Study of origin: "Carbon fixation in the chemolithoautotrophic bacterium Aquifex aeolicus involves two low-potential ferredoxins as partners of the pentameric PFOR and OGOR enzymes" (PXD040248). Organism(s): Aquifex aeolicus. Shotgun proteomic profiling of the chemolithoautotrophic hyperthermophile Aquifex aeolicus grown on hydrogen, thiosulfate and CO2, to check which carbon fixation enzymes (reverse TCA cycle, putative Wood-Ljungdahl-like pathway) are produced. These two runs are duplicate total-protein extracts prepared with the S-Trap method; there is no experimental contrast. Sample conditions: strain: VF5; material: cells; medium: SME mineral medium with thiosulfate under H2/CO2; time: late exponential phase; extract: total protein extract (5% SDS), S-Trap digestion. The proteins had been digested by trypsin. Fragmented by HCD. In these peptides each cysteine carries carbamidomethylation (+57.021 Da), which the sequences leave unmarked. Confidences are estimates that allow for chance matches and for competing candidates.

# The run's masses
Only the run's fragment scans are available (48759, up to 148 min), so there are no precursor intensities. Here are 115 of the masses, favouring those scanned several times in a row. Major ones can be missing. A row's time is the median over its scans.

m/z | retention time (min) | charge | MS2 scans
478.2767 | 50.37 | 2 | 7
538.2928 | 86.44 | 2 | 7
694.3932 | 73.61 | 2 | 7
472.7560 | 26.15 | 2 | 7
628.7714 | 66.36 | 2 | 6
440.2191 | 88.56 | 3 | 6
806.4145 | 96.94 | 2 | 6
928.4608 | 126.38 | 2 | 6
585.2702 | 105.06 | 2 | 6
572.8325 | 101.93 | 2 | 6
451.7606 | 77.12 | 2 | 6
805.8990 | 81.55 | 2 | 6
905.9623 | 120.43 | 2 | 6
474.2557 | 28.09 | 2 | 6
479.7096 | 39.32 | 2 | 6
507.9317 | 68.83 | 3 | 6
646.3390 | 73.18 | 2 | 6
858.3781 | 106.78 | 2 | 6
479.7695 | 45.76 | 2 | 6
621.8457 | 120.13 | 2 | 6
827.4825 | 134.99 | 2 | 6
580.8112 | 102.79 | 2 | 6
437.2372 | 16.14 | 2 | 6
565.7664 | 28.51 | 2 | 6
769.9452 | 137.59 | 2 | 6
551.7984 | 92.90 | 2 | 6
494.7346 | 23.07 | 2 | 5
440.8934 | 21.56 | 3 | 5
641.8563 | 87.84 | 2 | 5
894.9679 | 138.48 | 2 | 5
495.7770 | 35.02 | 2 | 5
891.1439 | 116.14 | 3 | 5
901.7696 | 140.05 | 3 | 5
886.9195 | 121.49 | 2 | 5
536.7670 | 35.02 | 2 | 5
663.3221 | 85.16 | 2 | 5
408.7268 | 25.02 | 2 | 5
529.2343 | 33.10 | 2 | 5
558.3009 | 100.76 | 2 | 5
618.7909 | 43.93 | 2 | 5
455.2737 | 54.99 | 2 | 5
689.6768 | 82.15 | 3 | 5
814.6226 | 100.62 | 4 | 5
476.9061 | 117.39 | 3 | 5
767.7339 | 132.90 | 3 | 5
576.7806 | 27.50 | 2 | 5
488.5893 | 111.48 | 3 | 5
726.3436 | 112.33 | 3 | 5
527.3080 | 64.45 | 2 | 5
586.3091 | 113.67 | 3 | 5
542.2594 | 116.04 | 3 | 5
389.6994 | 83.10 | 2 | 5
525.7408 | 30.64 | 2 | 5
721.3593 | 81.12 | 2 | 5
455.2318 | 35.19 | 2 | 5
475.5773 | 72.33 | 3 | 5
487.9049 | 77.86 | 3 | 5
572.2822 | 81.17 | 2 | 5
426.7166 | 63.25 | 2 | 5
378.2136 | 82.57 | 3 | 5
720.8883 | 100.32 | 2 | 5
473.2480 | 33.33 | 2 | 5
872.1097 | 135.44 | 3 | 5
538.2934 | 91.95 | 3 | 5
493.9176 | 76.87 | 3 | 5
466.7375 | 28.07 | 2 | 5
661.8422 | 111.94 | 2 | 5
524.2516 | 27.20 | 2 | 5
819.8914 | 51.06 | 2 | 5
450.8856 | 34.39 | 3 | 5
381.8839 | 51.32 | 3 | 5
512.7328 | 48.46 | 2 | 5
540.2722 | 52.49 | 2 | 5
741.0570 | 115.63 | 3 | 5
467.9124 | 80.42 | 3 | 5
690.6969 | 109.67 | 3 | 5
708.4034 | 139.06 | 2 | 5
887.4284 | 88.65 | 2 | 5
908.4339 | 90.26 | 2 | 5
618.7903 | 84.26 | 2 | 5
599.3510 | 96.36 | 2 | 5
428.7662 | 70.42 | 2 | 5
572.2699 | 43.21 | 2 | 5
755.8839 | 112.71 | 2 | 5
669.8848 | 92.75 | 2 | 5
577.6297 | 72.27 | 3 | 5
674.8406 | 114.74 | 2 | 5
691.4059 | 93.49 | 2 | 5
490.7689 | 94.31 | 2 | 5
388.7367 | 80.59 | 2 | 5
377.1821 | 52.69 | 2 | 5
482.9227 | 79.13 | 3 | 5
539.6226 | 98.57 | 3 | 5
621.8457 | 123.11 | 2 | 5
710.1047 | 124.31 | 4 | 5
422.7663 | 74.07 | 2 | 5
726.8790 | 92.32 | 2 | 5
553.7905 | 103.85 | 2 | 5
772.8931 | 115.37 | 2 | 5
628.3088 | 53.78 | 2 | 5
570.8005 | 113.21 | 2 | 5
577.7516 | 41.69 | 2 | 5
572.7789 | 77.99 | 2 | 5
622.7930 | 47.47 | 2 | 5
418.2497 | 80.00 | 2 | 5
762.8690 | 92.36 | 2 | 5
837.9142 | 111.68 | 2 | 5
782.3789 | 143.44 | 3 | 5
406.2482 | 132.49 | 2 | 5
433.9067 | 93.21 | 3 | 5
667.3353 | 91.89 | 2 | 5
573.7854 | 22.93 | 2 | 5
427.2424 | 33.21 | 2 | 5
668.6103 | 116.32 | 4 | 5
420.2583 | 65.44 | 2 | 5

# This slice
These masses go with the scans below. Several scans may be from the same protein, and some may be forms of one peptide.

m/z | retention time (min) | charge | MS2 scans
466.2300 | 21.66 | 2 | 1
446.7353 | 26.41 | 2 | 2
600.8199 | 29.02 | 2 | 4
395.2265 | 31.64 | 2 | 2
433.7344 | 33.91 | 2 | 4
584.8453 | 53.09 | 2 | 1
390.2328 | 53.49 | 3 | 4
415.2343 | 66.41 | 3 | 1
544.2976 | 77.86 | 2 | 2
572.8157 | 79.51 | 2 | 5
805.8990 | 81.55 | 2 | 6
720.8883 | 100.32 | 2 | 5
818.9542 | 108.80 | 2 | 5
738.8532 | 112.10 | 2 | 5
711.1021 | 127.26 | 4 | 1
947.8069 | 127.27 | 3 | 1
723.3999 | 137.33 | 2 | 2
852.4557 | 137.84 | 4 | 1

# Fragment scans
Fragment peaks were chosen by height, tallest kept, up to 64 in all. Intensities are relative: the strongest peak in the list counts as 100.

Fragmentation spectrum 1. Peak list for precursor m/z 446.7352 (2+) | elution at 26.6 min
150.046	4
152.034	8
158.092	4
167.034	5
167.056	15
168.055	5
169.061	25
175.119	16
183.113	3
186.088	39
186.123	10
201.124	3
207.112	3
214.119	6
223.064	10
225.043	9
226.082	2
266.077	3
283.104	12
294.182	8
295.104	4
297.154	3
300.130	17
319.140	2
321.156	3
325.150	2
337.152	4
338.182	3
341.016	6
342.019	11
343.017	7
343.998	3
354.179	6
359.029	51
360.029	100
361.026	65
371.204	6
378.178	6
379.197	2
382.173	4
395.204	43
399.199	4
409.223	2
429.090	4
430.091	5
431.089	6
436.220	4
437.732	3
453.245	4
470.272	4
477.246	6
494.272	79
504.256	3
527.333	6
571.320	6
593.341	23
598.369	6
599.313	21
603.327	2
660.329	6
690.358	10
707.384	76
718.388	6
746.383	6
Explained peaks:
| m/z | ion |
|---|---|
| 175.12 | y1 +R |
| 338.18 | y2 +Y |
| 395.20 | y3 +G |
| 494.27 | y4 +V |
| 593.34 | y5 +V |
| 707.38 | y6 +N |
| 186.09 | b2 +GQ |
| 300.13 | b3 +N |
| 399.20 | b4 +V |
| 321.16 | y2-NH3 |
| 378.18 | y3-NH3 |
| 477.25 | y4-NH3 |
| 690.36 | y6-NH3 |
| 169.06 | b2-NH3 |
| 283.10 | b3-NH3 |
| 382.17 | b4-NH3 |
| 158.09 | a2 |
| 371.20 | a4 |
| 437.73 | p-H2O(2+) |
| 186.12 | int(NV-CO) |
| 214.12 | int(NV) |
Suggested sequence: GQNVVGYR (high, 99%)
Source protein: Oxaloacetate decarboxylase alpha chain (oadA, O67544)

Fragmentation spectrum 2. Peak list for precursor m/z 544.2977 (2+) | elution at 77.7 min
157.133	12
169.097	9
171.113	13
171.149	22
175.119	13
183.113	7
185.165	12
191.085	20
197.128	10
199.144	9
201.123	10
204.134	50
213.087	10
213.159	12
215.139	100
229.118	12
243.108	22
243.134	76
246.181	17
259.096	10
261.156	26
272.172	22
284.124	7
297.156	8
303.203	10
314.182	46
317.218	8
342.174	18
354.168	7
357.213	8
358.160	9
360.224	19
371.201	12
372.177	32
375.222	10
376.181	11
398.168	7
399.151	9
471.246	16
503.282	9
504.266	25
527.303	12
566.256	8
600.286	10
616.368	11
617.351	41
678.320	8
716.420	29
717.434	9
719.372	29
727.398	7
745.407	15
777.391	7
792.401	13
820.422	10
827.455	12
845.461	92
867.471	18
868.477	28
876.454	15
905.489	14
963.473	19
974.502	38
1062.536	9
Explained peaks:
| m/z | ion |
|---|---|
| 246.18 | y2 +VK |
| 375.22 | y3 +E |
| 504.27 | y4 +E |
| 617.35 | y5 +L |
| 716.42 | y6 +V |
| 845.46 | y7 +E |
| 974.50 | y8 +E |
| 243.13 | b2 +LE |
| 372.18 | b3 +E |
| 471.25 | b4 +V |
| 357.21 | y3-H2O |
| 827.46 | y7-H2O |
| 354.17 | b3-H2O |
| 215.14 | a2 |
| 185.17 | int(VL-CO) |
| 201.12 | int(EV-CO) |
| 213.16 | int(VL) |
| 229.12 | int(EV) |
| 358.16 | int(EEV) |
Suggested sequence: LEEVLEEVK (high, 99%)
Source protein: Oxaloacetate decarboxylase alpha chain (oadA, O67544)

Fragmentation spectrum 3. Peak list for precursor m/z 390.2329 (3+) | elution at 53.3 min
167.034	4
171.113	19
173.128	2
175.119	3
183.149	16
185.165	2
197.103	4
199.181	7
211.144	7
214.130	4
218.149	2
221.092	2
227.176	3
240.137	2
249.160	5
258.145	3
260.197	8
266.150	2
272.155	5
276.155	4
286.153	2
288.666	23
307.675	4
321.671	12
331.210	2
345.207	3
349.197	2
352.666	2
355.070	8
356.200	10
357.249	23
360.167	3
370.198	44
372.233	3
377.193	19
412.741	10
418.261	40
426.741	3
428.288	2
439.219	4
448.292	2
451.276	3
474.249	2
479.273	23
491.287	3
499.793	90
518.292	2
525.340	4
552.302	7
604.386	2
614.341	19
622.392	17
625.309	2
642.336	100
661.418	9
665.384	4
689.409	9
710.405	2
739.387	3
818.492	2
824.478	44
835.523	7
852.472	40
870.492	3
Explained peaks:
| m/z | ion |
|---|---|
| 260.20 | y2 +IK |
| 357.25 | y3 +P |
| 428.29 | y4 +A |
| 525.34 | y5 +P |
| 622.39 | y6 +P |
| 835.52 | y8 +GR |
| 418.26 | y8(2+) |
| 499.79 | y9(2+) +Y |
| 171.11 | b2 +GL |
| 818.49 | y8-NH3 |
| 266.15 | int(PPA) |
| 377.19 | int(YGR) |
| 474.25 | int(YGRP) |
Suggested sequence: GLYGRPPAPIK (high, 99%)
Source protein: Oxaloacetate decarboxylase alpha chain (oadA, O67544)

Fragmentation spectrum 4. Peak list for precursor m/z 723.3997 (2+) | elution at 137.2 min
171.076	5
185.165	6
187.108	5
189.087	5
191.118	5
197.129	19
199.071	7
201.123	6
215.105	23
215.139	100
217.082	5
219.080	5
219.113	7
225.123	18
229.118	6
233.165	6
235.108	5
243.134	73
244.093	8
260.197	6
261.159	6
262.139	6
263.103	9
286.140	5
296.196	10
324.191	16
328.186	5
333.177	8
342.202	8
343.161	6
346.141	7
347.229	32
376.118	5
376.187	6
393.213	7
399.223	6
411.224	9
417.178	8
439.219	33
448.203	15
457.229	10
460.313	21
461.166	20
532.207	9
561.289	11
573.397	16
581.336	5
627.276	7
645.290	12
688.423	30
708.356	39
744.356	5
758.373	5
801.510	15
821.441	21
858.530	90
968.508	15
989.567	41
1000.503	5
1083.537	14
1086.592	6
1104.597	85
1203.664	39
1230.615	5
Explained peaks:
| m/z | ion |
|---|---|
| 260.20 | y2 +IK |
| 347.23 | y3 +S |
| 460.31 | y4 +I |
| 573.40 | y5 +I |
| 688.42 | y6 +D |
| 801.51 | y7 +I |
| 858.53 | y8 +G |
| 989.57 | y9 +M |
| 1104.60 | y10 +D |
| 1203.66 | y11 +V |
| 243.13 | b2 +EL |
| 342.20 | b3 +V |
| 457.23 | b4 +D |
| 645.29 | b6 +MG |
| 758.37 | b7 +I |
| 1086.59 | y10-H2O |
| 225.12 | b2-H2O |
| 324.19 | b3-H2O |
| 439.22 | b4-H2O |
| 627.28 | b6-H2O |
| 215.14 | a2 |
| 187.11 | int(VD-CO) |
| 201.12 | int(IS) |
| 215.11 | int(VD) |
| 229.12 | int(ID) |
| 286.14 | int(GID) |
| 328.19 | int(LVD) |
| 346.14 | int(VDM) |
| 399.22 | int(GIDI) |
| 417.18 | int(DMGI) |
Suggested sequence: ELVDMGIDIISIK (high, 99%)
Source protein: Oxaloacetate decarboxylase alpha chain (oadA, O67544)
Probably mixed in: ESFDFIFIDADK/2 at m/z 723.84, with b2 217.08, y2 262.14, y3 333.18, y4 448.20, y5 561.29, y6 708.36, y7 821.44, y8 968.51, y9 1083.54

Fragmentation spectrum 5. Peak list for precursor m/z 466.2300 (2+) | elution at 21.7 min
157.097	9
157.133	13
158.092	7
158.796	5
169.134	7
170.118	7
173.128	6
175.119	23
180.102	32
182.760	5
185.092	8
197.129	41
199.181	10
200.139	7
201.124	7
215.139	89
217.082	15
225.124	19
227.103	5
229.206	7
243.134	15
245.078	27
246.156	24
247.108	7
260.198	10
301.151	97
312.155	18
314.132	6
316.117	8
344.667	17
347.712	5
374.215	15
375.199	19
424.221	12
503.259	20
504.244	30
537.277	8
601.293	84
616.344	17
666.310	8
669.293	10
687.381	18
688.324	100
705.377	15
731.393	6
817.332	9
Explained peaks:
| m/z | ion |
|---|---|
| 175.12 | y1 +R |
| 246.16 | y2 +A |
| 374.22 | y4 +AG |
| 503.26 | y5 +E |
| 616.34 | y6 +I |
| 687.38 | y7 +A |
| 245.08 | b2 +DE |
| 316.12 | b3 +A |
| 158.09 | y1-NH3 |
| 217.08 | a2 |
Suggested sequence: DEAIEAGAR (fairly high, 90%)
Source protein: Oxaloacetate decarboxylase alpha chain (oadA, O67544)
Probably mixed in: EISPEEAR/2 at m/z 465.73, with b2 243.13, y3 375.20, y4 504.24, y5 601.29, y6 688.32

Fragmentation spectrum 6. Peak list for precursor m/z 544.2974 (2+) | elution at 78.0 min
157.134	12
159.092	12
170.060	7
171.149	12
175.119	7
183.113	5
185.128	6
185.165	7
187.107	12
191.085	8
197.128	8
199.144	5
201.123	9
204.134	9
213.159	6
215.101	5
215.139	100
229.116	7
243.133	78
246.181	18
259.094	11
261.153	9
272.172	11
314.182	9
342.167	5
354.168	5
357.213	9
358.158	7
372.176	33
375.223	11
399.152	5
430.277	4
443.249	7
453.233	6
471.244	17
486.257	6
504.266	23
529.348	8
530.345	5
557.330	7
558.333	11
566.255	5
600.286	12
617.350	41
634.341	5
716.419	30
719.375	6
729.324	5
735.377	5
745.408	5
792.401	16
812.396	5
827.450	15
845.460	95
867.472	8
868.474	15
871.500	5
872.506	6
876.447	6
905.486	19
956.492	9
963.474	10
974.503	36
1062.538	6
Same precursor as scan 2 and at about the same time. Shared peaks include scan 2's b4, y2, y3, y4, y5, y6, y7 and y8.
Explained peaks:
| m/z | ion |
|---|---|
| 246.18 | y2 +VK |
| 375.22 | y3 +E |
| 504.27 | y4 +E |
| 617.35 | y5 +L |
| 716.42 | y6 +V |
| 845.46 | y7 +E |
| 974.50 | y8 +E |
| 243.13 | b2 +LE |
| 372.18 | b3 +E |
| 471.24 | b4 +V |
| 357.21 | y3-H2O |
| 486.26 | y4-H2O |
| 827.45 | y7-H2O |
| 956.49 | y8-H2O |
| 354.17 | b3-H2O |
| 453.23 | b4-H2O |
| 215.14 | a2 |
| 443.25 | a4 |
| 185.17 | int(VL-CO) |
| 201.12 | int(EV-CO) |
| 213.16 | int(VL) |
| 229.12 | int(EV) |
| 259.09 | int(EE) |
| 358.16 | int(EEV) |
Suggested sequence: LEEVLEEVK (high, 99%)
Source protein: Oxaloacetate decarboxylase alpha chain (oadA, O67544)

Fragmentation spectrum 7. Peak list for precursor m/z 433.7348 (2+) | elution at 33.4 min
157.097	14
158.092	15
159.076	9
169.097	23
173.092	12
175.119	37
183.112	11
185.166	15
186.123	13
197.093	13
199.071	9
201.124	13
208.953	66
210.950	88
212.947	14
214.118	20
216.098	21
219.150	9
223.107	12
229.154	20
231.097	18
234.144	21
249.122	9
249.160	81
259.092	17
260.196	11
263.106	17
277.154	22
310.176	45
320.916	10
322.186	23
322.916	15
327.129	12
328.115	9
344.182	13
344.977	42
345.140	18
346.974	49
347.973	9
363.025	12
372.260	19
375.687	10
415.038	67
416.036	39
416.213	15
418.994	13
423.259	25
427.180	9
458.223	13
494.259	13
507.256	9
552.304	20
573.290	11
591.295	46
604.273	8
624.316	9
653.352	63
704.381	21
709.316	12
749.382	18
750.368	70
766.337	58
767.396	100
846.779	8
Explained peaks:
| m/z | ion |
|---|---|
| 310.18 | y2 +YK |
| 423.26 | y3 +L |
| 552.30 | y4 +E |
| 653.35 | y5 +T |
| 767.40 | y6 +N |
| 214.12 | b2 +VN |
| 749.38 | y6-H2O |
| 750.37 | y6-NH3 |
| 375.69 | y6-NH3(2+) |
| 197.09 | b2-NH3 |
| 427.18 | b4-NH3 |
| 186.12 | a2 |
| 327.13 | int(NTE-H2O) |
| 344.18 | int(TEL) |
| 345.14 | int(NTE) |
| 458.22 | int(NTEL) |
Suggested sequence: VNTELYK (high, 99%)
Source protein: Oxaloacetate decarboxylase alpha chain (oadA, O67544)

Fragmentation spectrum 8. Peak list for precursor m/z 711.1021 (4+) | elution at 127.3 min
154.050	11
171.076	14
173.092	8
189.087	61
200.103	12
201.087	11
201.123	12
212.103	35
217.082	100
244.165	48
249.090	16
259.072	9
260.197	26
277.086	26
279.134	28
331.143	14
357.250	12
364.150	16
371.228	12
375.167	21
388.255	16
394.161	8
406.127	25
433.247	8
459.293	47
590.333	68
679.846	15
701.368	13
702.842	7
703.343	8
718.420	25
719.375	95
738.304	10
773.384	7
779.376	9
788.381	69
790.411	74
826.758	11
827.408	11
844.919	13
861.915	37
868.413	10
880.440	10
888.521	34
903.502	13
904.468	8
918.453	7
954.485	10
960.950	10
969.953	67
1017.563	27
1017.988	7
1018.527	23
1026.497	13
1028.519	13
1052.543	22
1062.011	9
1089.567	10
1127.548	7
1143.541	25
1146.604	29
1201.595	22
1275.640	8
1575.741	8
Explained peaks:
| m/z | ion |
|---|---|
| 260.20 | y2 +LK |
| 388.26 | y3 +Q |
| 459.29 | y4 +A |
| 590.33 | y5 +M |
| 719.38 | y6 +E |
| 790.41 | y7 +A |
| 903.50 | y8 +L |
| 1018.53 | y9 +D |
| 1089.57 | y10 +A |
| 954.49 | y17(2+) |
| 1052.54 | y19(2+) +PV |
| 826.76 | y22(3+) +PNY |
| 217.08 | b2 +SE |
| 364.15 | b3 +F |
| 738.30 | b6 +PNY |
| 969.95 | b17(2+) |
| 1026.50 | b18(2+) +L |
| 1062.01 | b19(2+) +A |
| 371.23 | y3-NH3 |
| 701.37 | y6-H2O |
| 773.38 | y7-NH3 |
| 702.84 | b12-H2O(2+) |
| 868.41 | b15-NH3(2+) |
| 960.95 | b17-H2O(2+) |
| 1017.99 | b18-NH3(2+) |
| 189.09 | a2 |
| 173.09 | int(TA) |
| 200.10 | int(AQ) |
| 201.09 | int(AE) |
| 212.10 | int(PN) |
| 331.14 | int(MAQ) |
| 375.17 | int(PNY) |
| 703.34 | b12-H2O(2+)+i |
Suggested sequence: SEFPNYPVHLHTQTTADLAEMAQLK (high, 99%)
Source protein: Oxaloacetate decarboxylase alpha chain (oadA, O67544)

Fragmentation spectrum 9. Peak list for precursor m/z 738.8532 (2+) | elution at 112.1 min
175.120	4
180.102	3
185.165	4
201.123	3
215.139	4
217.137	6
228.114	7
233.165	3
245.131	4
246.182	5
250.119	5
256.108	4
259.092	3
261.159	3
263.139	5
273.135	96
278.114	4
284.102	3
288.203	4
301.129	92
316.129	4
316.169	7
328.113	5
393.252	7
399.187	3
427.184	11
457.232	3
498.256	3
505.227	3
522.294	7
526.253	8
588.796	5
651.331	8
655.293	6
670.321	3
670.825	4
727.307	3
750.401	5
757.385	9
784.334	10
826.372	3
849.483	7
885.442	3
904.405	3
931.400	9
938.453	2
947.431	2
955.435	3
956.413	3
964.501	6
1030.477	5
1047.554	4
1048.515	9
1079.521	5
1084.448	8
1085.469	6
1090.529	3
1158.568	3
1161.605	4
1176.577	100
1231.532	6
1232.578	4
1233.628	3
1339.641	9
Explained peaks:
| m/z | ion |
|---|---|
| 246.18 | y2 +VK |
| 393.25 | y3 +F |
| 522.29 | y4 +E |
| 651.33 | y5 +E |
| 750.40 | y6 +V |
| 849.48 | y7 +V |
| 964.50 | y8 +D |
| 1079.52 | y9 +D |
| 1176.58 | y10 +P |
| 588.80 | y10(2+) |
| 1339.64 | y11 +Y |
| 670.32 | y11(2+) |
| 301.13 | b2 +HY |
| 727.31 | b6 |
| 826.37 | b7 +V |
| 1084.45 | b9 +EE |
| 1231.53 | b10 +F |
| 1158.57 | y10-H2O |
| 273.14 | a2 |
| 259.09 | int(EE) |
| 328.11 | int(PDD) |
| 427.18 | int(PDDV) |
| 457.23 | int(VVEE) |
| 505.23 | int(VEEF) |
| 526.25 | int(PDDVV) |
| 655.29 | int(PDDVVE) |
| 670.83 | y11(2+)+i |
Suggested sequence: HYPDDVVEEFVK (high, 99%)
Source protein: Oxaloacetate decarboxylase alpha chain (oadA, O67544)

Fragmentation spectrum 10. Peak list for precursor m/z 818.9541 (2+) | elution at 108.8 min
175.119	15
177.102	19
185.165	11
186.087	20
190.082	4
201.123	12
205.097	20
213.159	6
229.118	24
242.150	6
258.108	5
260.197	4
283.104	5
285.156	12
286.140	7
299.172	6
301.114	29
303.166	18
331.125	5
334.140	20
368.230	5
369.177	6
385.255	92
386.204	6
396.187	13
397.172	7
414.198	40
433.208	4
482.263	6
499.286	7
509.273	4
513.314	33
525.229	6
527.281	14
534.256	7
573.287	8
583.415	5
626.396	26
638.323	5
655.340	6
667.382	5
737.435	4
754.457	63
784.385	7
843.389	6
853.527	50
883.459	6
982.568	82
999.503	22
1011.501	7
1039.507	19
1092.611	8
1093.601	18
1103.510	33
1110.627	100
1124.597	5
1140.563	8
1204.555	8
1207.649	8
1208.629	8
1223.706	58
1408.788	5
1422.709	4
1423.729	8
Explained peaks:
| m/z | ion |
|---|---|
| 175.12 | y1 +R |
| 385.26 | y3 +PI |
| 513.31 | y4 +Q |
| 626.40 | y5 +L |
| 754.46 | y6 +Q |
| 853.53 | y7 +V |
| 982.57 | y8 +E |
| 1110.63 | y9 +Q |
| 1223.71 | y10 +L |
| 1408.79 | y12 +GQ |
| 229.12 | b2 +LD |
| 286.14 | b3 +G |
| 414.20 | b4 +Q |
| 527.28 | b5 +L |
| 655.34 | b6 +Q |
| 784.39 | b7 +E |
| 883.46 | b8 +V |
| 1011.50 | b9 +Q |
| 1124.60 | b10 +L |
| 368.23 | y3-NH3 |
| 737.44 | y6-NH3 |
| 1092.61 | y9-H2O |
| 1093.60 | y9-NH3 |
| 667.38 | y11-H2O(2+) |
| 396.19 | b4-H2O |
| 397.17 | b4-NH3 |
| 509.27 | b5-H2O |
| 201.12 | a2 |
| 386.20 | a4 |
| 499.29 | a5 |
| 186.09 | int(GQ) |
| 242.15 | int(QL) |
| 258.11 | int(QE) |
| 299.17 | int(GQL) |
| 301.11 | int(DGQ) |
Suggested sequence: LDGQLQEVQLQPIR (high, 99%)
Source protein: Oxaloacetate decarboxylase alpha chain (oadA, O67544)

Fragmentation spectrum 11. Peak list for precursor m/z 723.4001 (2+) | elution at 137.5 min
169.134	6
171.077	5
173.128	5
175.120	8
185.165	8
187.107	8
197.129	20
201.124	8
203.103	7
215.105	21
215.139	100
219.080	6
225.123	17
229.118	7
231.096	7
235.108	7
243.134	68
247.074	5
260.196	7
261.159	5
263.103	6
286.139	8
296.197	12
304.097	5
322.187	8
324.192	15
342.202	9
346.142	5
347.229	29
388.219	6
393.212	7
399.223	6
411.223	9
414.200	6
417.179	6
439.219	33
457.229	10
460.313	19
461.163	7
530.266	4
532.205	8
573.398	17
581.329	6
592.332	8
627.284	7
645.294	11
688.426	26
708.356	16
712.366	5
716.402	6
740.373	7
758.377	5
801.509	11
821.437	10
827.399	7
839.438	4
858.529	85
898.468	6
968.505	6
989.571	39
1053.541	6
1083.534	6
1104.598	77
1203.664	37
Same precursor as scan 4 and at about the same time. The peaks in common include scan 4's y4, y5, y6, y7, y8, y9, y10 and y11.
Explained peaks:
| m/z | ion |
|---|---|
| 260.20 | y2 +IK |
| 347.23 | y3 +S |
| 460.31 | y4 +I |
| 573.40 | y5 +I |
| 688.43 | y6 +D |
| 801.51 | y7 +I |
| 858.53 | y8 +G |
| 989.57 | y9 +M |
| 1104.60 | y10 +D |
| 1203.66 | y11 +V |
| 243.13 | b2 +EL |
| 342.20 | b3 +V |
| 457.23 | b4 +D |
| 645.29 | b6 +MG |
| 758.38 | b7 +I |
| 225.12 | b2-H2O |
| 324.19 | b3-H2O |
| 439.22 | b4-H2O |
| 627.28 | b6-H2O |
| 215.14 | a2 |
| 173.13 | int(IS-CO) |
| 201.12 | int(IS) |
| 219.08 | int(DM-CO) |
| 229.12 | int(ID) |
| 247.07 | int(DM) |
| 286.14 | int(GID) |
| 304.10 | int(DMG) |
| 346.14 | int(VDM) |
| 399.22 | int(GIDI) |
| 417.18 | int(DMGI) |
Suggested sequence: ELVDMGIDIISIK (high, 99%)
Source protein: Oxaloacetate decarboxylase alpha chain (oadA, O67544)
Probably mixed in: ESFDFIFIDADK/2 at m/z 723.84, with y6 708.36, y7 821.44, y8 968.51, y9 1083.53

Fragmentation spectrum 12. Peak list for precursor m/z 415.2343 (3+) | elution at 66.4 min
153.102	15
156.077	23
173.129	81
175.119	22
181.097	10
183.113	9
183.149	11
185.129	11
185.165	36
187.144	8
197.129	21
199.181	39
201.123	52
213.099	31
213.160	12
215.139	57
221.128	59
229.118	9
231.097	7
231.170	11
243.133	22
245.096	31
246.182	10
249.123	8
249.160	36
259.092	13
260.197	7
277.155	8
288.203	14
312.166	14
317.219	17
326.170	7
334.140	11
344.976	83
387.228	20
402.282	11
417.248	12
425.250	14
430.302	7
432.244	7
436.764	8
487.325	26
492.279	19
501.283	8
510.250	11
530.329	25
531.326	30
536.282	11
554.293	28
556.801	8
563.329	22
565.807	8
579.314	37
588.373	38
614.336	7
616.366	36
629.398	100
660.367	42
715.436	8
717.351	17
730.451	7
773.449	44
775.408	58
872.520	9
Compared with scan 2, the neutral mass is about 156.10 Da heavier. The peaks in common include that scan's b2. Shifted by that mass: that scan's y2 to 402.28 (y3 here), y3 to 531.33 (y4 here), y4 to 660.37 (y5 here), y5 to 773.45 (y6 here), y6 to 872.52 (y7 here).
Explained peaks:
| m/z | ion |
|---|---|
| 175.12 | y1 +R |
| 402.28 | y3 +VK |
| 531.33 | y4 +E |
| 660.37 | y5 +E |
| 773.45 | y6 +L |
| 387.23 | y6(2+) |
| 872.52 | y7 +V |
| 436.76 | y7(2+) |
| 501.28 | y8(2+) +E |
| 565.81 | y9(2+) +E |
| 243.13 | b2 +LE |
| 492.28 | y8-H2O(2+) |
| 556.80 | y9-H2O(2+) |
| 215.14 | a2 |
Suggested sequence: LEEVLEEVKR (high, 99%)
Source protein: Oxaloacetate decarboxylase alpha chain (oadA, O67544)

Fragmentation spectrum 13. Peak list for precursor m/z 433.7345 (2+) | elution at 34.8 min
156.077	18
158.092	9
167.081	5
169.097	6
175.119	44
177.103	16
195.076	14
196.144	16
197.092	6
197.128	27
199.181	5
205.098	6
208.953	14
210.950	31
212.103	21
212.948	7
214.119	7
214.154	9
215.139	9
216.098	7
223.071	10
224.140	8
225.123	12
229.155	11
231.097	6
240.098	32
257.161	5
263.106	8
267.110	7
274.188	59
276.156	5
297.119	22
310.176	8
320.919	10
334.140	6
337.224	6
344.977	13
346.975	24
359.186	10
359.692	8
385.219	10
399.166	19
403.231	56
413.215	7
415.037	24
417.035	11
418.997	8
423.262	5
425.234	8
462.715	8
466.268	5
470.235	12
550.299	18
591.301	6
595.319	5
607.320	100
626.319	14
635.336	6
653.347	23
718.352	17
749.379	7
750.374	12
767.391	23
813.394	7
The same precursor as scan 7. Shared peaks include scan 7's b2, y2, y3, y5 and y6.
Explained peaks:
| m/z | ion |
|---|---|
| 310.18 | y2 +YK |
| 423.26 | y3 +L |
| 653.35 | y5 +TE |
| 767.39 | y6 +N |
| 214.12 | b2 +VN |
| 635.34 | y5-H2O |
| 749.38 | y6-H2O |
| 750.37 | y6-NH3 |
| 197.09 | b2-NH3 |
Suggested sequence: VNTELYK (fairly high, 90%)
Source protein: Oxaloacetate decarboxylase alpha chain (oadA, O67544)

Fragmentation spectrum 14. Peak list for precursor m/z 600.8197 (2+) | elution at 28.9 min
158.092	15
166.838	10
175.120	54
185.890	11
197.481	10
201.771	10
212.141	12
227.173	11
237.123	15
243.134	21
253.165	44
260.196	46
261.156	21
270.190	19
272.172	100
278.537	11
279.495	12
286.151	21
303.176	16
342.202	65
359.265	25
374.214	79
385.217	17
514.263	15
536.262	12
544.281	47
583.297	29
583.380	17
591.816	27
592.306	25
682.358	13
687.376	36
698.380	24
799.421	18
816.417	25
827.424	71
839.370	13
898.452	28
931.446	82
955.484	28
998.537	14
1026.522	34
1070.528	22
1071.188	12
Relative to scan 5, the neutral mass is about 269.18 Da heavier. Shared peaks include that scan's y1, y4 and y7. Shifted by that mass: that scan's b2 to 514.26 (b4 here).
Explained peaks:
| m/z | ion |
|---|---|
| 175.12 | y1 +R |
| 303.18 | y3 +GA |
| 374.21 | y4 +A |
| 687.38 | y7 +AIE |
| 816.42 | y8 +E |
| 931.45 | y9 +D |
| 544.28 | y10(2+) +R |
| 270.19 | b2 +IR |
| 385.22 | b3 +D |
| 514.26 | b4 +E |
| 698.38 | b6 +AI |
| 827.42 | b7 +E |
| 898.45 | b8 +A |
| 955.48 | b9 +G |
| 1026.52 | b10 +A |
| 158.09 | y1-NH3 |
| 286.15 | y3-NH3 |
| 1070.53 | y10-NH3 |
| 253.17 | b2-NH3 |
| 591.82 | p-H2O(2+) |
| 592.31 | p-NH3(2+) |
| 243.13 | int(IE) |
Suggested sequence: IRDEAIEAGAR (high, 99%)
Source protein: Oxaloacetate decarboxylase alpha chain (oadA, O67544)

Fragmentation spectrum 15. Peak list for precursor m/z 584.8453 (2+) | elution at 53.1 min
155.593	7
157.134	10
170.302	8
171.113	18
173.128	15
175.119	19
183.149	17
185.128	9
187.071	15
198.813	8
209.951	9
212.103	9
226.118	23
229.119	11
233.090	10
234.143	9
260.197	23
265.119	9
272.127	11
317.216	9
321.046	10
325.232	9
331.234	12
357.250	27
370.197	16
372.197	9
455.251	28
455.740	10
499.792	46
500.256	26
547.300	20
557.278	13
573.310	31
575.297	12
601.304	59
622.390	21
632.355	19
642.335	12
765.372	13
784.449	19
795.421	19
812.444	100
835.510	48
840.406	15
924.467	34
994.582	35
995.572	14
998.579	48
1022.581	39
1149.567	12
Same neutral mass as scan 3, at another charge and at about the same time. The peaks in common include scan 3's b2, y2, y3, y6, y8 and y9(2+).
Explained peaks:
| m/z | ion |
|---|---|
| 260.20 | y2 +IK |
| 357.25 | y3 +P |
| 622.39 | y6 +PPA |
| 835.51 | y8 +GR |
| 998.58 | y9 +Y |
| 499.79 | y9(2+) |
| 171.11 | b2 +GL |
| 547.30 | b5 +YGR |
| 812.44 | b8 +PPA |
| 455.25 | b9(2+) +P |
| 1022.58 | b10 +I |
| 795.42 | b8-NH3 |
| 784.45 | a8 |
| 994.58 | a10 |
Suggested sequence: GLYGRPPAPIK (high, 99%)
Source protein: Oxaloacetate decarboxylase alpha chain (oadA, O67544)

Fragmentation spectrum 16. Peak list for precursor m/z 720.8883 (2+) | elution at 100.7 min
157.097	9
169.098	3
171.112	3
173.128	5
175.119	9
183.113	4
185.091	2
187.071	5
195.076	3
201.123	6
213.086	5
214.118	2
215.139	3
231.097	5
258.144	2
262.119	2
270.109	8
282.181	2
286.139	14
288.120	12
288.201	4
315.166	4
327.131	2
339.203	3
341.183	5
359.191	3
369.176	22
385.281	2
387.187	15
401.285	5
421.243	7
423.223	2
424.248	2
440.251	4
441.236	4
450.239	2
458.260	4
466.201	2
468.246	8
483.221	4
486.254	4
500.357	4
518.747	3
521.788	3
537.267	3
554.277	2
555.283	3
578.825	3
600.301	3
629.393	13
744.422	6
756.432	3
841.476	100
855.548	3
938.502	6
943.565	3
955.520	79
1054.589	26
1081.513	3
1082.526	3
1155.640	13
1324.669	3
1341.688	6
Explained peaks:
| m/z | ion |
|---|---|
| 175.12 | y1 +R |
| 288.20 | y2 +I |
| 401.29 | y3 +L |
| 500.36 | y4 +V |
| 629.39 | y5 +E |
| 744.42 | y6 +D |
| 841.48 | y7 +P |
| 421.24 | y7(2+) |
| 955.52 | y8 +N |
| 1054.59 | y9 +V |
| 1155.64 | y10 +T |
| 1341.69 | y12 +GE |
| 157.10 | b2 +VG |
| 286.14 | b3 +E |
| 387.19 | b4 +T |
| 486.25 | b5 +V |
| 600.30 | b6 +N |
| 938.50 | y8-NH3 |
| 1324.67 | y12-NH3 |
| 369.18 | b4-H2O |
| 468.25 | b5-H2O |
| 258.14 | a3 |
| 359.19 | a4 |
| 458.26 | a5 |
| 173.13 | int(TV-CO) |
| 183.11 | int(TV-H2O) |
| 185.09 | int(PD-CO) |
| 187.07 | int(GE) |
| 201.12 | int(TV) |
| 213.09 | int(PD) |
| 214.12 | int(VN) |
| 231.10 | int(ET) |
| 270.11 | int(GET-H2O) |
| 288.12 | int(GET) |
| 315.17 | int(TVN) |
| 327.13 | int(NPD) |
| 554.28 | int(PDEVL) |
Suggested sequence: VGETVNPDEVLIR (high, 99%)
Source protein: Oxaloacetate decarboxylase alpha chain (oadA, O67544)

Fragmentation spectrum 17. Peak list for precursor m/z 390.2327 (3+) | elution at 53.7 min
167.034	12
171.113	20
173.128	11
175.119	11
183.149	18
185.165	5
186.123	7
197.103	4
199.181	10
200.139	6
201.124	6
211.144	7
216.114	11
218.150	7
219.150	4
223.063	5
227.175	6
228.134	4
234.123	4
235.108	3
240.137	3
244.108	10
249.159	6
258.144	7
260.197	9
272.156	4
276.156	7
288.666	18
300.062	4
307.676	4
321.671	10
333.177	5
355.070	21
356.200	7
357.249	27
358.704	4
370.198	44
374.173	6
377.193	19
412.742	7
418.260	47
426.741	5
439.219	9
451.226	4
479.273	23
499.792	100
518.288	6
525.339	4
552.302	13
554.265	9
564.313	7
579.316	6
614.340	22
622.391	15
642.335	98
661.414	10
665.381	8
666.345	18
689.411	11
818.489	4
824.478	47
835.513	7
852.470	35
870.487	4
The same neutral mass as scan 15, at another charge. Recurring here: scan 15's b2, y2, y3, y6, y8 and y9(2+).
Explained peaks:
| m/z | ion |
|---|---|
| 260.20 | y2 +IK |
| 357.25 | y3 +P |
| 525.34 | y5 +PA |
| 622.39 | y6 +P |
| 835.51 | y8 +GR |
| 418.26 | y8(2+) |
| 499.79 | y9(2+) +Y |
| 171.11 | b2 +GL |
| 818.49 | y8-NH3 |
| 377.19 | int(YGR) |
Suggested sequence: GLYGRPPAPIK (high, 99%)
Source protein: Oxaloacetate decarboxylase alpha chain (oadA, O67544)

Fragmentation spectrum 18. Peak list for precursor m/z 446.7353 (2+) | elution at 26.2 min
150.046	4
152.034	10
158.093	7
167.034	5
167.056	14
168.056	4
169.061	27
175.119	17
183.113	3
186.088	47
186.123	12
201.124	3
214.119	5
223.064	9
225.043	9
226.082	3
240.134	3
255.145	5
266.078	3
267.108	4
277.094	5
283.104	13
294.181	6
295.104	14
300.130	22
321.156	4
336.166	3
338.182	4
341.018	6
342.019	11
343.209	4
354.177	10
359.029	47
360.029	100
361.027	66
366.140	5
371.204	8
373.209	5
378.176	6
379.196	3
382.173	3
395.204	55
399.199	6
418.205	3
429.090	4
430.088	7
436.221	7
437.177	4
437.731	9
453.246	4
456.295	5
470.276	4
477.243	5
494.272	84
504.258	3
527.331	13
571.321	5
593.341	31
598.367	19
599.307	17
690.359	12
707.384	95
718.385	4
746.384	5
Same precursor as scan 1 and at about the same time. Recurring here: that scan's b3, b4, y1, y2, y3, y4, y5 and y6.
Explained peaks:
| m/z | ion |
|---|---|
| 175.12 | y1 +R |
| 338.18 | y2 +Y |
| 395.20 | y3 +G |
| 494.27 | y4 +V |
| 593.34 | y5 +V |
| 707.38 | y6 +N |
| 186.09 | b2 +GQ |
| 300.13 | b3 +N |
| 399.20 | b4 +V |
| 321.16 | y2-NH3 |
| 378.18 | y3-NH3 |
| 477.24 | y4-NH3 |
| 690.36 | y6-NH3 |
| 169.06 | b2-NH3 |
| 283.10 | b3-NH3 |
| 382.17 | b4-NH3 |
| 158.09 | a2 |
| 371.20 | a4 |
| 437.73 | p-H2O(2+) |
| 186.12 | int(NV-CO) |
| 214.12 | int(NV) |
Suggested sequence: GQNVVGYR (high, 99%)
Source protein: Oxaloacetate decarboxylase alpha chain (oadA, O67544)

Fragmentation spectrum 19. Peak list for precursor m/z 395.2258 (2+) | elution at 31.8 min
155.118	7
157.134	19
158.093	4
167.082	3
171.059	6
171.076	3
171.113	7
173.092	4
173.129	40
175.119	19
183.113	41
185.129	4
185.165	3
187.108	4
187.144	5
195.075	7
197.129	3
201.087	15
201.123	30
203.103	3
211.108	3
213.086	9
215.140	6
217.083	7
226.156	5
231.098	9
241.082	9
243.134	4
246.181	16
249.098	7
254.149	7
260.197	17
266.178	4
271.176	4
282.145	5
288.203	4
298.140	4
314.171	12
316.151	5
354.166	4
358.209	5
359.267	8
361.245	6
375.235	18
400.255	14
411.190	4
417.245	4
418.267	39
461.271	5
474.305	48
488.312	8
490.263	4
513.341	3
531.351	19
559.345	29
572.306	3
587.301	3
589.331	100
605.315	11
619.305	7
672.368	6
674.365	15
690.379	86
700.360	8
Explained peaks:
| m/z | ion |
|---|---|
| 175.12 | y1 +R |
| 288.20 | y2 +L |
| 375.24 | y3 +S |
| 474.31 | y4 +V |
| 589.33 | y5 +D |
| 690.38 | y6 +T |
| 201.12 | b2 +VT |
| 316.15 | b3 +D |
| 158.09 | y1-NH3 |
| 271.18 | y2-NH3 |
| 358.21 | y3-NH3 |
| 572.31 | y5-NH3 |
| 672.37 | y6-H2O |
| 183.11 | b2-H2O |
| 298.14 | b3-H2O |
| 173.13 | a2 |
| 187.11 | int(VS) |
| 217.08 | int(TD) |
Suggested sequence: VTDVSLR (high, 99%)
Source protein: Oxaloacetate decarboxylase alpha chain (oadA, O67544)

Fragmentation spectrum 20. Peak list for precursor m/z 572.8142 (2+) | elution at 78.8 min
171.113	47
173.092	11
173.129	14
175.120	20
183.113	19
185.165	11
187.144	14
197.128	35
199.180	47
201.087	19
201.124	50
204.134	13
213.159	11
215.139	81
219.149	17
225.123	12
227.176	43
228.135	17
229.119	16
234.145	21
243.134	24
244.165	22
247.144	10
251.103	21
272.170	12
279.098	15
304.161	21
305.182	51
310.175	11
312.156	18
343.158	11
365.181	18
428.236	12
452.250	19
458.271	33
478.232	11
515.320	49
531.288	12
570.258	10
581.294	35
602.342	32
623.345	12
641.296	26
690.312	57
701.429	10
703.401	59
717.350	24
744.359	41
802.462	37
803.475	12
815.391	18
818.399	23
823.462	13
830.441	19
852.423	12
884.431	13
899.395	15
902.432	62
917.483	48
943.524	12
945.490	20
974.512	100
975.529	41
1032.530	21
Explained peaks:
| m/z | ion |
|---|---|
| 204.13 | y2 +GK |
| 305.18 | y3 +T |
| 515.32 | y5 +PI |
| 602.34 | y6 +S |
| 703.40 | y7 +T |
| 802.46 | y8 +V |
| 917.48 | y9 +D |
| 974.51 | y10 +G |
| 171.11 | b2 +GI |
| 228.14 | b3 +G |
| 343.16 | b4 +D |
Suggested sequence: GIGDVTSPITGK (high, 99%)
Source protein: Oxaloacetate decarboxylase alpha chain (oadA, O67544)
Probably mixed in: ELSAYEFASK/2 at m/z 572.78, with y2 234.15, b2 243.13, y4 452.25, y5 581.29, y6 744.36, y7 815.39

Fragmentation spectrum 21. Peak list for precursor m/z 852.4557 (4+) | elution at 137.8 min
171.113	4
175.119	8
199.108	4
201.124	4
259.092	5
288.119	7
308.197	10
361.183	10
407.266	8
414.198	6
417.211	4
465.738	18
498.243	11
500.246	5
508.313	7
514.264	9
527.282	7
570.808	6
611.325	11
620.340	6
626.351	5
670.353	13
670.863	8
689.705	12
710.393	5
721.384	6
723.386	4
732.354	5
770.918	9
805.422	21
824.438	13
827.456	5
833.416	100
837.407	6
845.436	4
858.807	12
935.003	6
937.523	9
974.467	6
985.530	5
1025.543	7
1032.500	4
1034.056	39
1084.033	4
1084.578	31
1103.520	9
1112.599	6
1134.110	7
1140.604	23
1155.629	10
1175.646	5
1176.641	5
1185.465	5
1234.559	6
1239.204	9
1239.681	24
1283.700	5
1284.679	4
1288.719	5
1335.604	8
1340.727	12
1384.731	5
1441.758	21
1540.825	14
Explained peaks:
| m/z | ion |
|---|---|
| 175.12 | y1 +R |
| 361.18 | y3 +GE |
| 498.24 | y4 +H |
| 611.33 | y5 +L |
| 710.39 | y6 +V |
| 824.44 | y7 +N |
| 937.52 | y8 +L |
| 1155.63 | y10 +AF |
| 1384.73 | y12 +TQ |
| 1441.76 | y13 +G |
| 721.38 | y13(2+) |
| 1540.83 | y14 +V |
| 770.92 | y14(2+) |
| 827.46 | y15(2+) +I |
| 935.00 | y17(2+) +SQ |
| 985.53 | y18(2+) +T |
| 1034.06 | y19(2+) +P |
| 689.71 | y19(3+) |
| 723.39 | y20(3+) +T |
| 1134.11 | y21(2+) +V |
| 858.81 | y24(3+) +PPL |
| 500.25 | b4 |
| 670.35 | b6 +LG |
| 833.42 | b7 +Y |
| 417.21 | b7(2+) |
| 465.74 | b8(2+) +P |
| 514.26 | b9(2+) +P |
| 1140.60 | b10 +L |
| 570.81 | b10(2+) |
| 1239.68 | b11 +V |
| 620.34 | b11(2+) |
| 1340.73 | b12 +T |
| 670.86 | b12(2+) |
| 1025.54 | y19-NH3(2+) |
| 805.42 | a7 |
| 171.11 | int(LG) |
| 199.11 | int(TP) |
| 201.12 | int(VT) |
| 308.20 | int(PPL) |
| 407.27 | int(PPLV) |
| 414.20 | int(PTSQ) |
| 508.31 | int(PPLVT) |
| 527.28 | int(PTSQI) |
| 626.35 | int(PTSQIV) |
Suggested sequence: VREDLGYPPLVTPTSQIVGTQAFLNVLHGER (high, 99%)
Source protein: Oxaloacetate decarboxylase alpha chain (oadA, O67544)

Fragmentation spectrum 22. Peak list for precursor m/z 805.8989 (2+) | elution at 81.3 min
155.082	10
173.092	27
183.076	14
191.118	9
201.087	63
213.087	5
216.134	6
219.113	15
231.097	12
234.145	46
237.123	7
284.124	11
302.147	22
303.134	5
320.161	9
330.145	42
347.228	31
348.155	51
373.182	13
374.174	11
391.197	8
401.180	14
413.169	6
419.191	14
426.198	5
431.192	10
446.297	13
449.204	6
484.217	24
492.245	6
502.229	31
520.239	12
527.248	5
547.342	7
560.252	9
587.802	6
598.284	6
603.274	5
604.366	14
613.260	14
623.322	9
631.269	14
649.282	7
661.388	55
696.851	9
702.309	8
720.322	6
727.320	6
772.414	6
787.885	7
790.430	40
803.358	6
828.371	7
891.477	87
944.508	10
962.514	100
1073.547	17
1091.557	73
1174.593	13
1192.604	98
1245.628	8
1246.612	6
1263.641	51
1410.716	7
Explained peaks:
| m/z | ion |
|---|---|
| 234.15 | y2 +SK |
| 347.23 | y3 +I |
| 446.30 | y4 +V |
| 547.34 | y5 +T |
| 604.37 | y6 +G |
| 661.39 | y7 +G |
| 790.43 | y8 +E |
| 891.48 | y9 +T |
| 962.51 | y10 +A |
| 1091.56 | y11 +E |
| 1192.60 | y12 +T |
| 1263.64 | y13 +A |
| 1410.72 | y14 +F |
| 201.09 | b2 +EA |
| 348.16 | b3 +F |
| 419.19 | b4 +A |
| 520.24 | b5 +T |
| 649.28 | b6 +E |
| 720.32 | b7 +A |
| 216.13 | y2-H2O |
| 772.41 | y8-H2O |
| 944.51 | y10-H2O |
| 1073.55 | y11-H2O |
| 1174.59 | y12-H2O |
| 587.80 | y12-H2O(2+) |
| 1245.63 | y13-H2O |
| 1246.61 | y13-NH3 |
| 623.32 | y13-H2O(2+) |
| 696.85 | y14-H2O(2+) |
| 183.08 | b2-H2O |
| 330.15 | b3-H2O |
| 401.18 | b4-H2O |
| 502.23 | b5-H2O |
| 631.27 | b6-H2O |
| 702.31 | b7-H2O |
| 803.36 | b8-H2O |
| 173.09 | a2 |
| 320.16 | a3 |
| 391.20 | a4 |
| 492.25 | a5 |
| 191.12 | int(AF-CO) |
| 213.09 | int(TE-H2O) |
| 219.11 | int(AF) |
| 231.10 | int(TE) |
| 449.20 | int(FATE) |
Suggested sequence: EAFATEATEGGTVISK (high, 99%)
Source protein: Oxaloacetate decarboxylase alpha chain (oadA, O67544)

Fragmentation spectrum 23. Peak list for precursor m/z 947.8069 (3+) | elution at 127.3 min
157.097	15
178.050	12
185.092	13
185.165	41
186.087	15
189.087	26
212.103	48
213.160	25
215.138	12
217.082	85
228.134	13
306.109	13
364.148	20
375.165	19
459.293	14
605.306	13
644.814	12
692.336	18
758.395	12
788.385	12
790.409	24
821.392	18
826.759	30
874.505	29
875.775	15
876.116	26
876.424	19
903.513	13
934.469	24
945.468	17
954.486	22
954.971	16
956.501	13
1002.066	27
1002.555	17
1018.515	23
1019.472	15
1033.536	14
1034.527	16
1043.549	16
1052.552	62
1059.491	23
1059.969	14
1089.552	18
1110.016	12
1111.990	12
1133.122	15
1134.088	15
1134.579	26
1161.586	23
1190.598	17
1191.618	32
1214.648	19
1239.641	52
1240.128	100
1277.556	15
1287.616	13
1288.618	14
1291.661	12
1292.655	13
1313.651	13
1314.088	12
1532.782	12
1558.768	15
The same neutral mass as scan 8, in a different charge state and at about the same time. The peaks in common include that scan's b3, y4, y7, y8, y9, y10, y17(2+) and y19(2+).
Explained peaks:
| m/z | ion |
|---|---|
| 459.29 | y4 |
| 790.41 | y7 +AEM |
| 903.51 | y8 +L |
| 1018.52 | y9 +D |
| 1089.55 | y10 +A |
| 1190.60 | y11 +T |
| 1291.66 | y12 +T |
| 954.49 | y17(2+) |
| 1052.55 | y19(2+) +PV |
| 1134.09 | y20(2+) +Y |
| 1239.64 | y22(2+) +PN |
| 875.78 | y23(3+) +F |
| 217.08 | b2 +SE |
| 364.15 | b3 +F |
| 945.47 | y17-H2O(2+) |
| 1043.55 | y19-H2O(2+) |
| 189.09 | a2 |
| 375.17 | int(PNY) |
| 876.12 | y23(3+)+i |
| 1134.58 | y20(2+)+i |
| 1292.66 | y12+i |
Suggested sequence: SEFPNYPVHLHTQTTADLAEMAQLK (fairly high, 90%)
Source protein: Oxaloacetate decarboxylase alpha chain (oadA, O67544)

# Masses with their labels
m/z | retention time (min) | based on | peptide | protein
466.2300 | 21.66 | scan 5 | DEAIEAGAR | oadA
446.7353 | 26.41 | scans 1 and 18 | GQNVVGYR | oadA
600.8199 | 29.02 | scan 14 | IRDEAIEAGAR | oadA
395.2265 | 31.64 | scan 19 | VTDVSLR | oadA
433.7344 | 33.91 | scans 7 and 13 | VNTELYK | oadA
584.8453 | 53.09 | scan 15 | GLYGRPPAPIK | oadA
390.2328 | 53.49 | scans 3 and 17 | GLYGRPPAPIK | oadA
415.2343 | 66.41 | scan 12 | LEEVLEEVKR | oadA
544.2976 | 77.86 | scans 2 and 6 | LEEVLEEVK | oadA
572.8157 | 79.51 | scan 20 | GIGDVTSPITGK | oadA
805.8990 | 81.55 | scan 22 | EAFATEATEGGTVISK | oadA
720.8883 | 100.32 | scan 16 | VGETVNPDEVLIR | oadA
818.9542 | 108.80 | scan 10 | LDGQLQEVQLQPIR | oadA
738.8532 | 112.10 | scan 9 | HYPDDVVEEFVK | oadA
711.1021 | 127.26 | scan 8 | SEFPNYPVHLHTQTTADLAEMAQLK | oadA
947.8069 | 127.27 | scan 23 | SEFPNYPVHLHTQTTADLAEMAQLK | oadA
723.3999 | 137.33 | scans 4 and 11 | ELVDMGIDIISIK | oadA
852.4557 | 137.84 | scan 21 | VREDLGYPPLVTPTSQIVGTQAFLNVLHGER | oadA

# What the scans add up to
- Scans 1, 2, 3, 4, 5, 6, 7, 8, 9, 10, 11, 12, 13, 14, 15, 16, 17, 18, 19, 20, 21, 22 and 23: 16 peptides of Oxaloacetate decarboxylase alpha chain (oadA, O67544). These scans cover residues 6-12, 84-103, 162-174, 194-218, 259-265, 318-358, 372-382, 412-422, 503-516, 522-537, 543-554 and 599-611 of its 620 residues.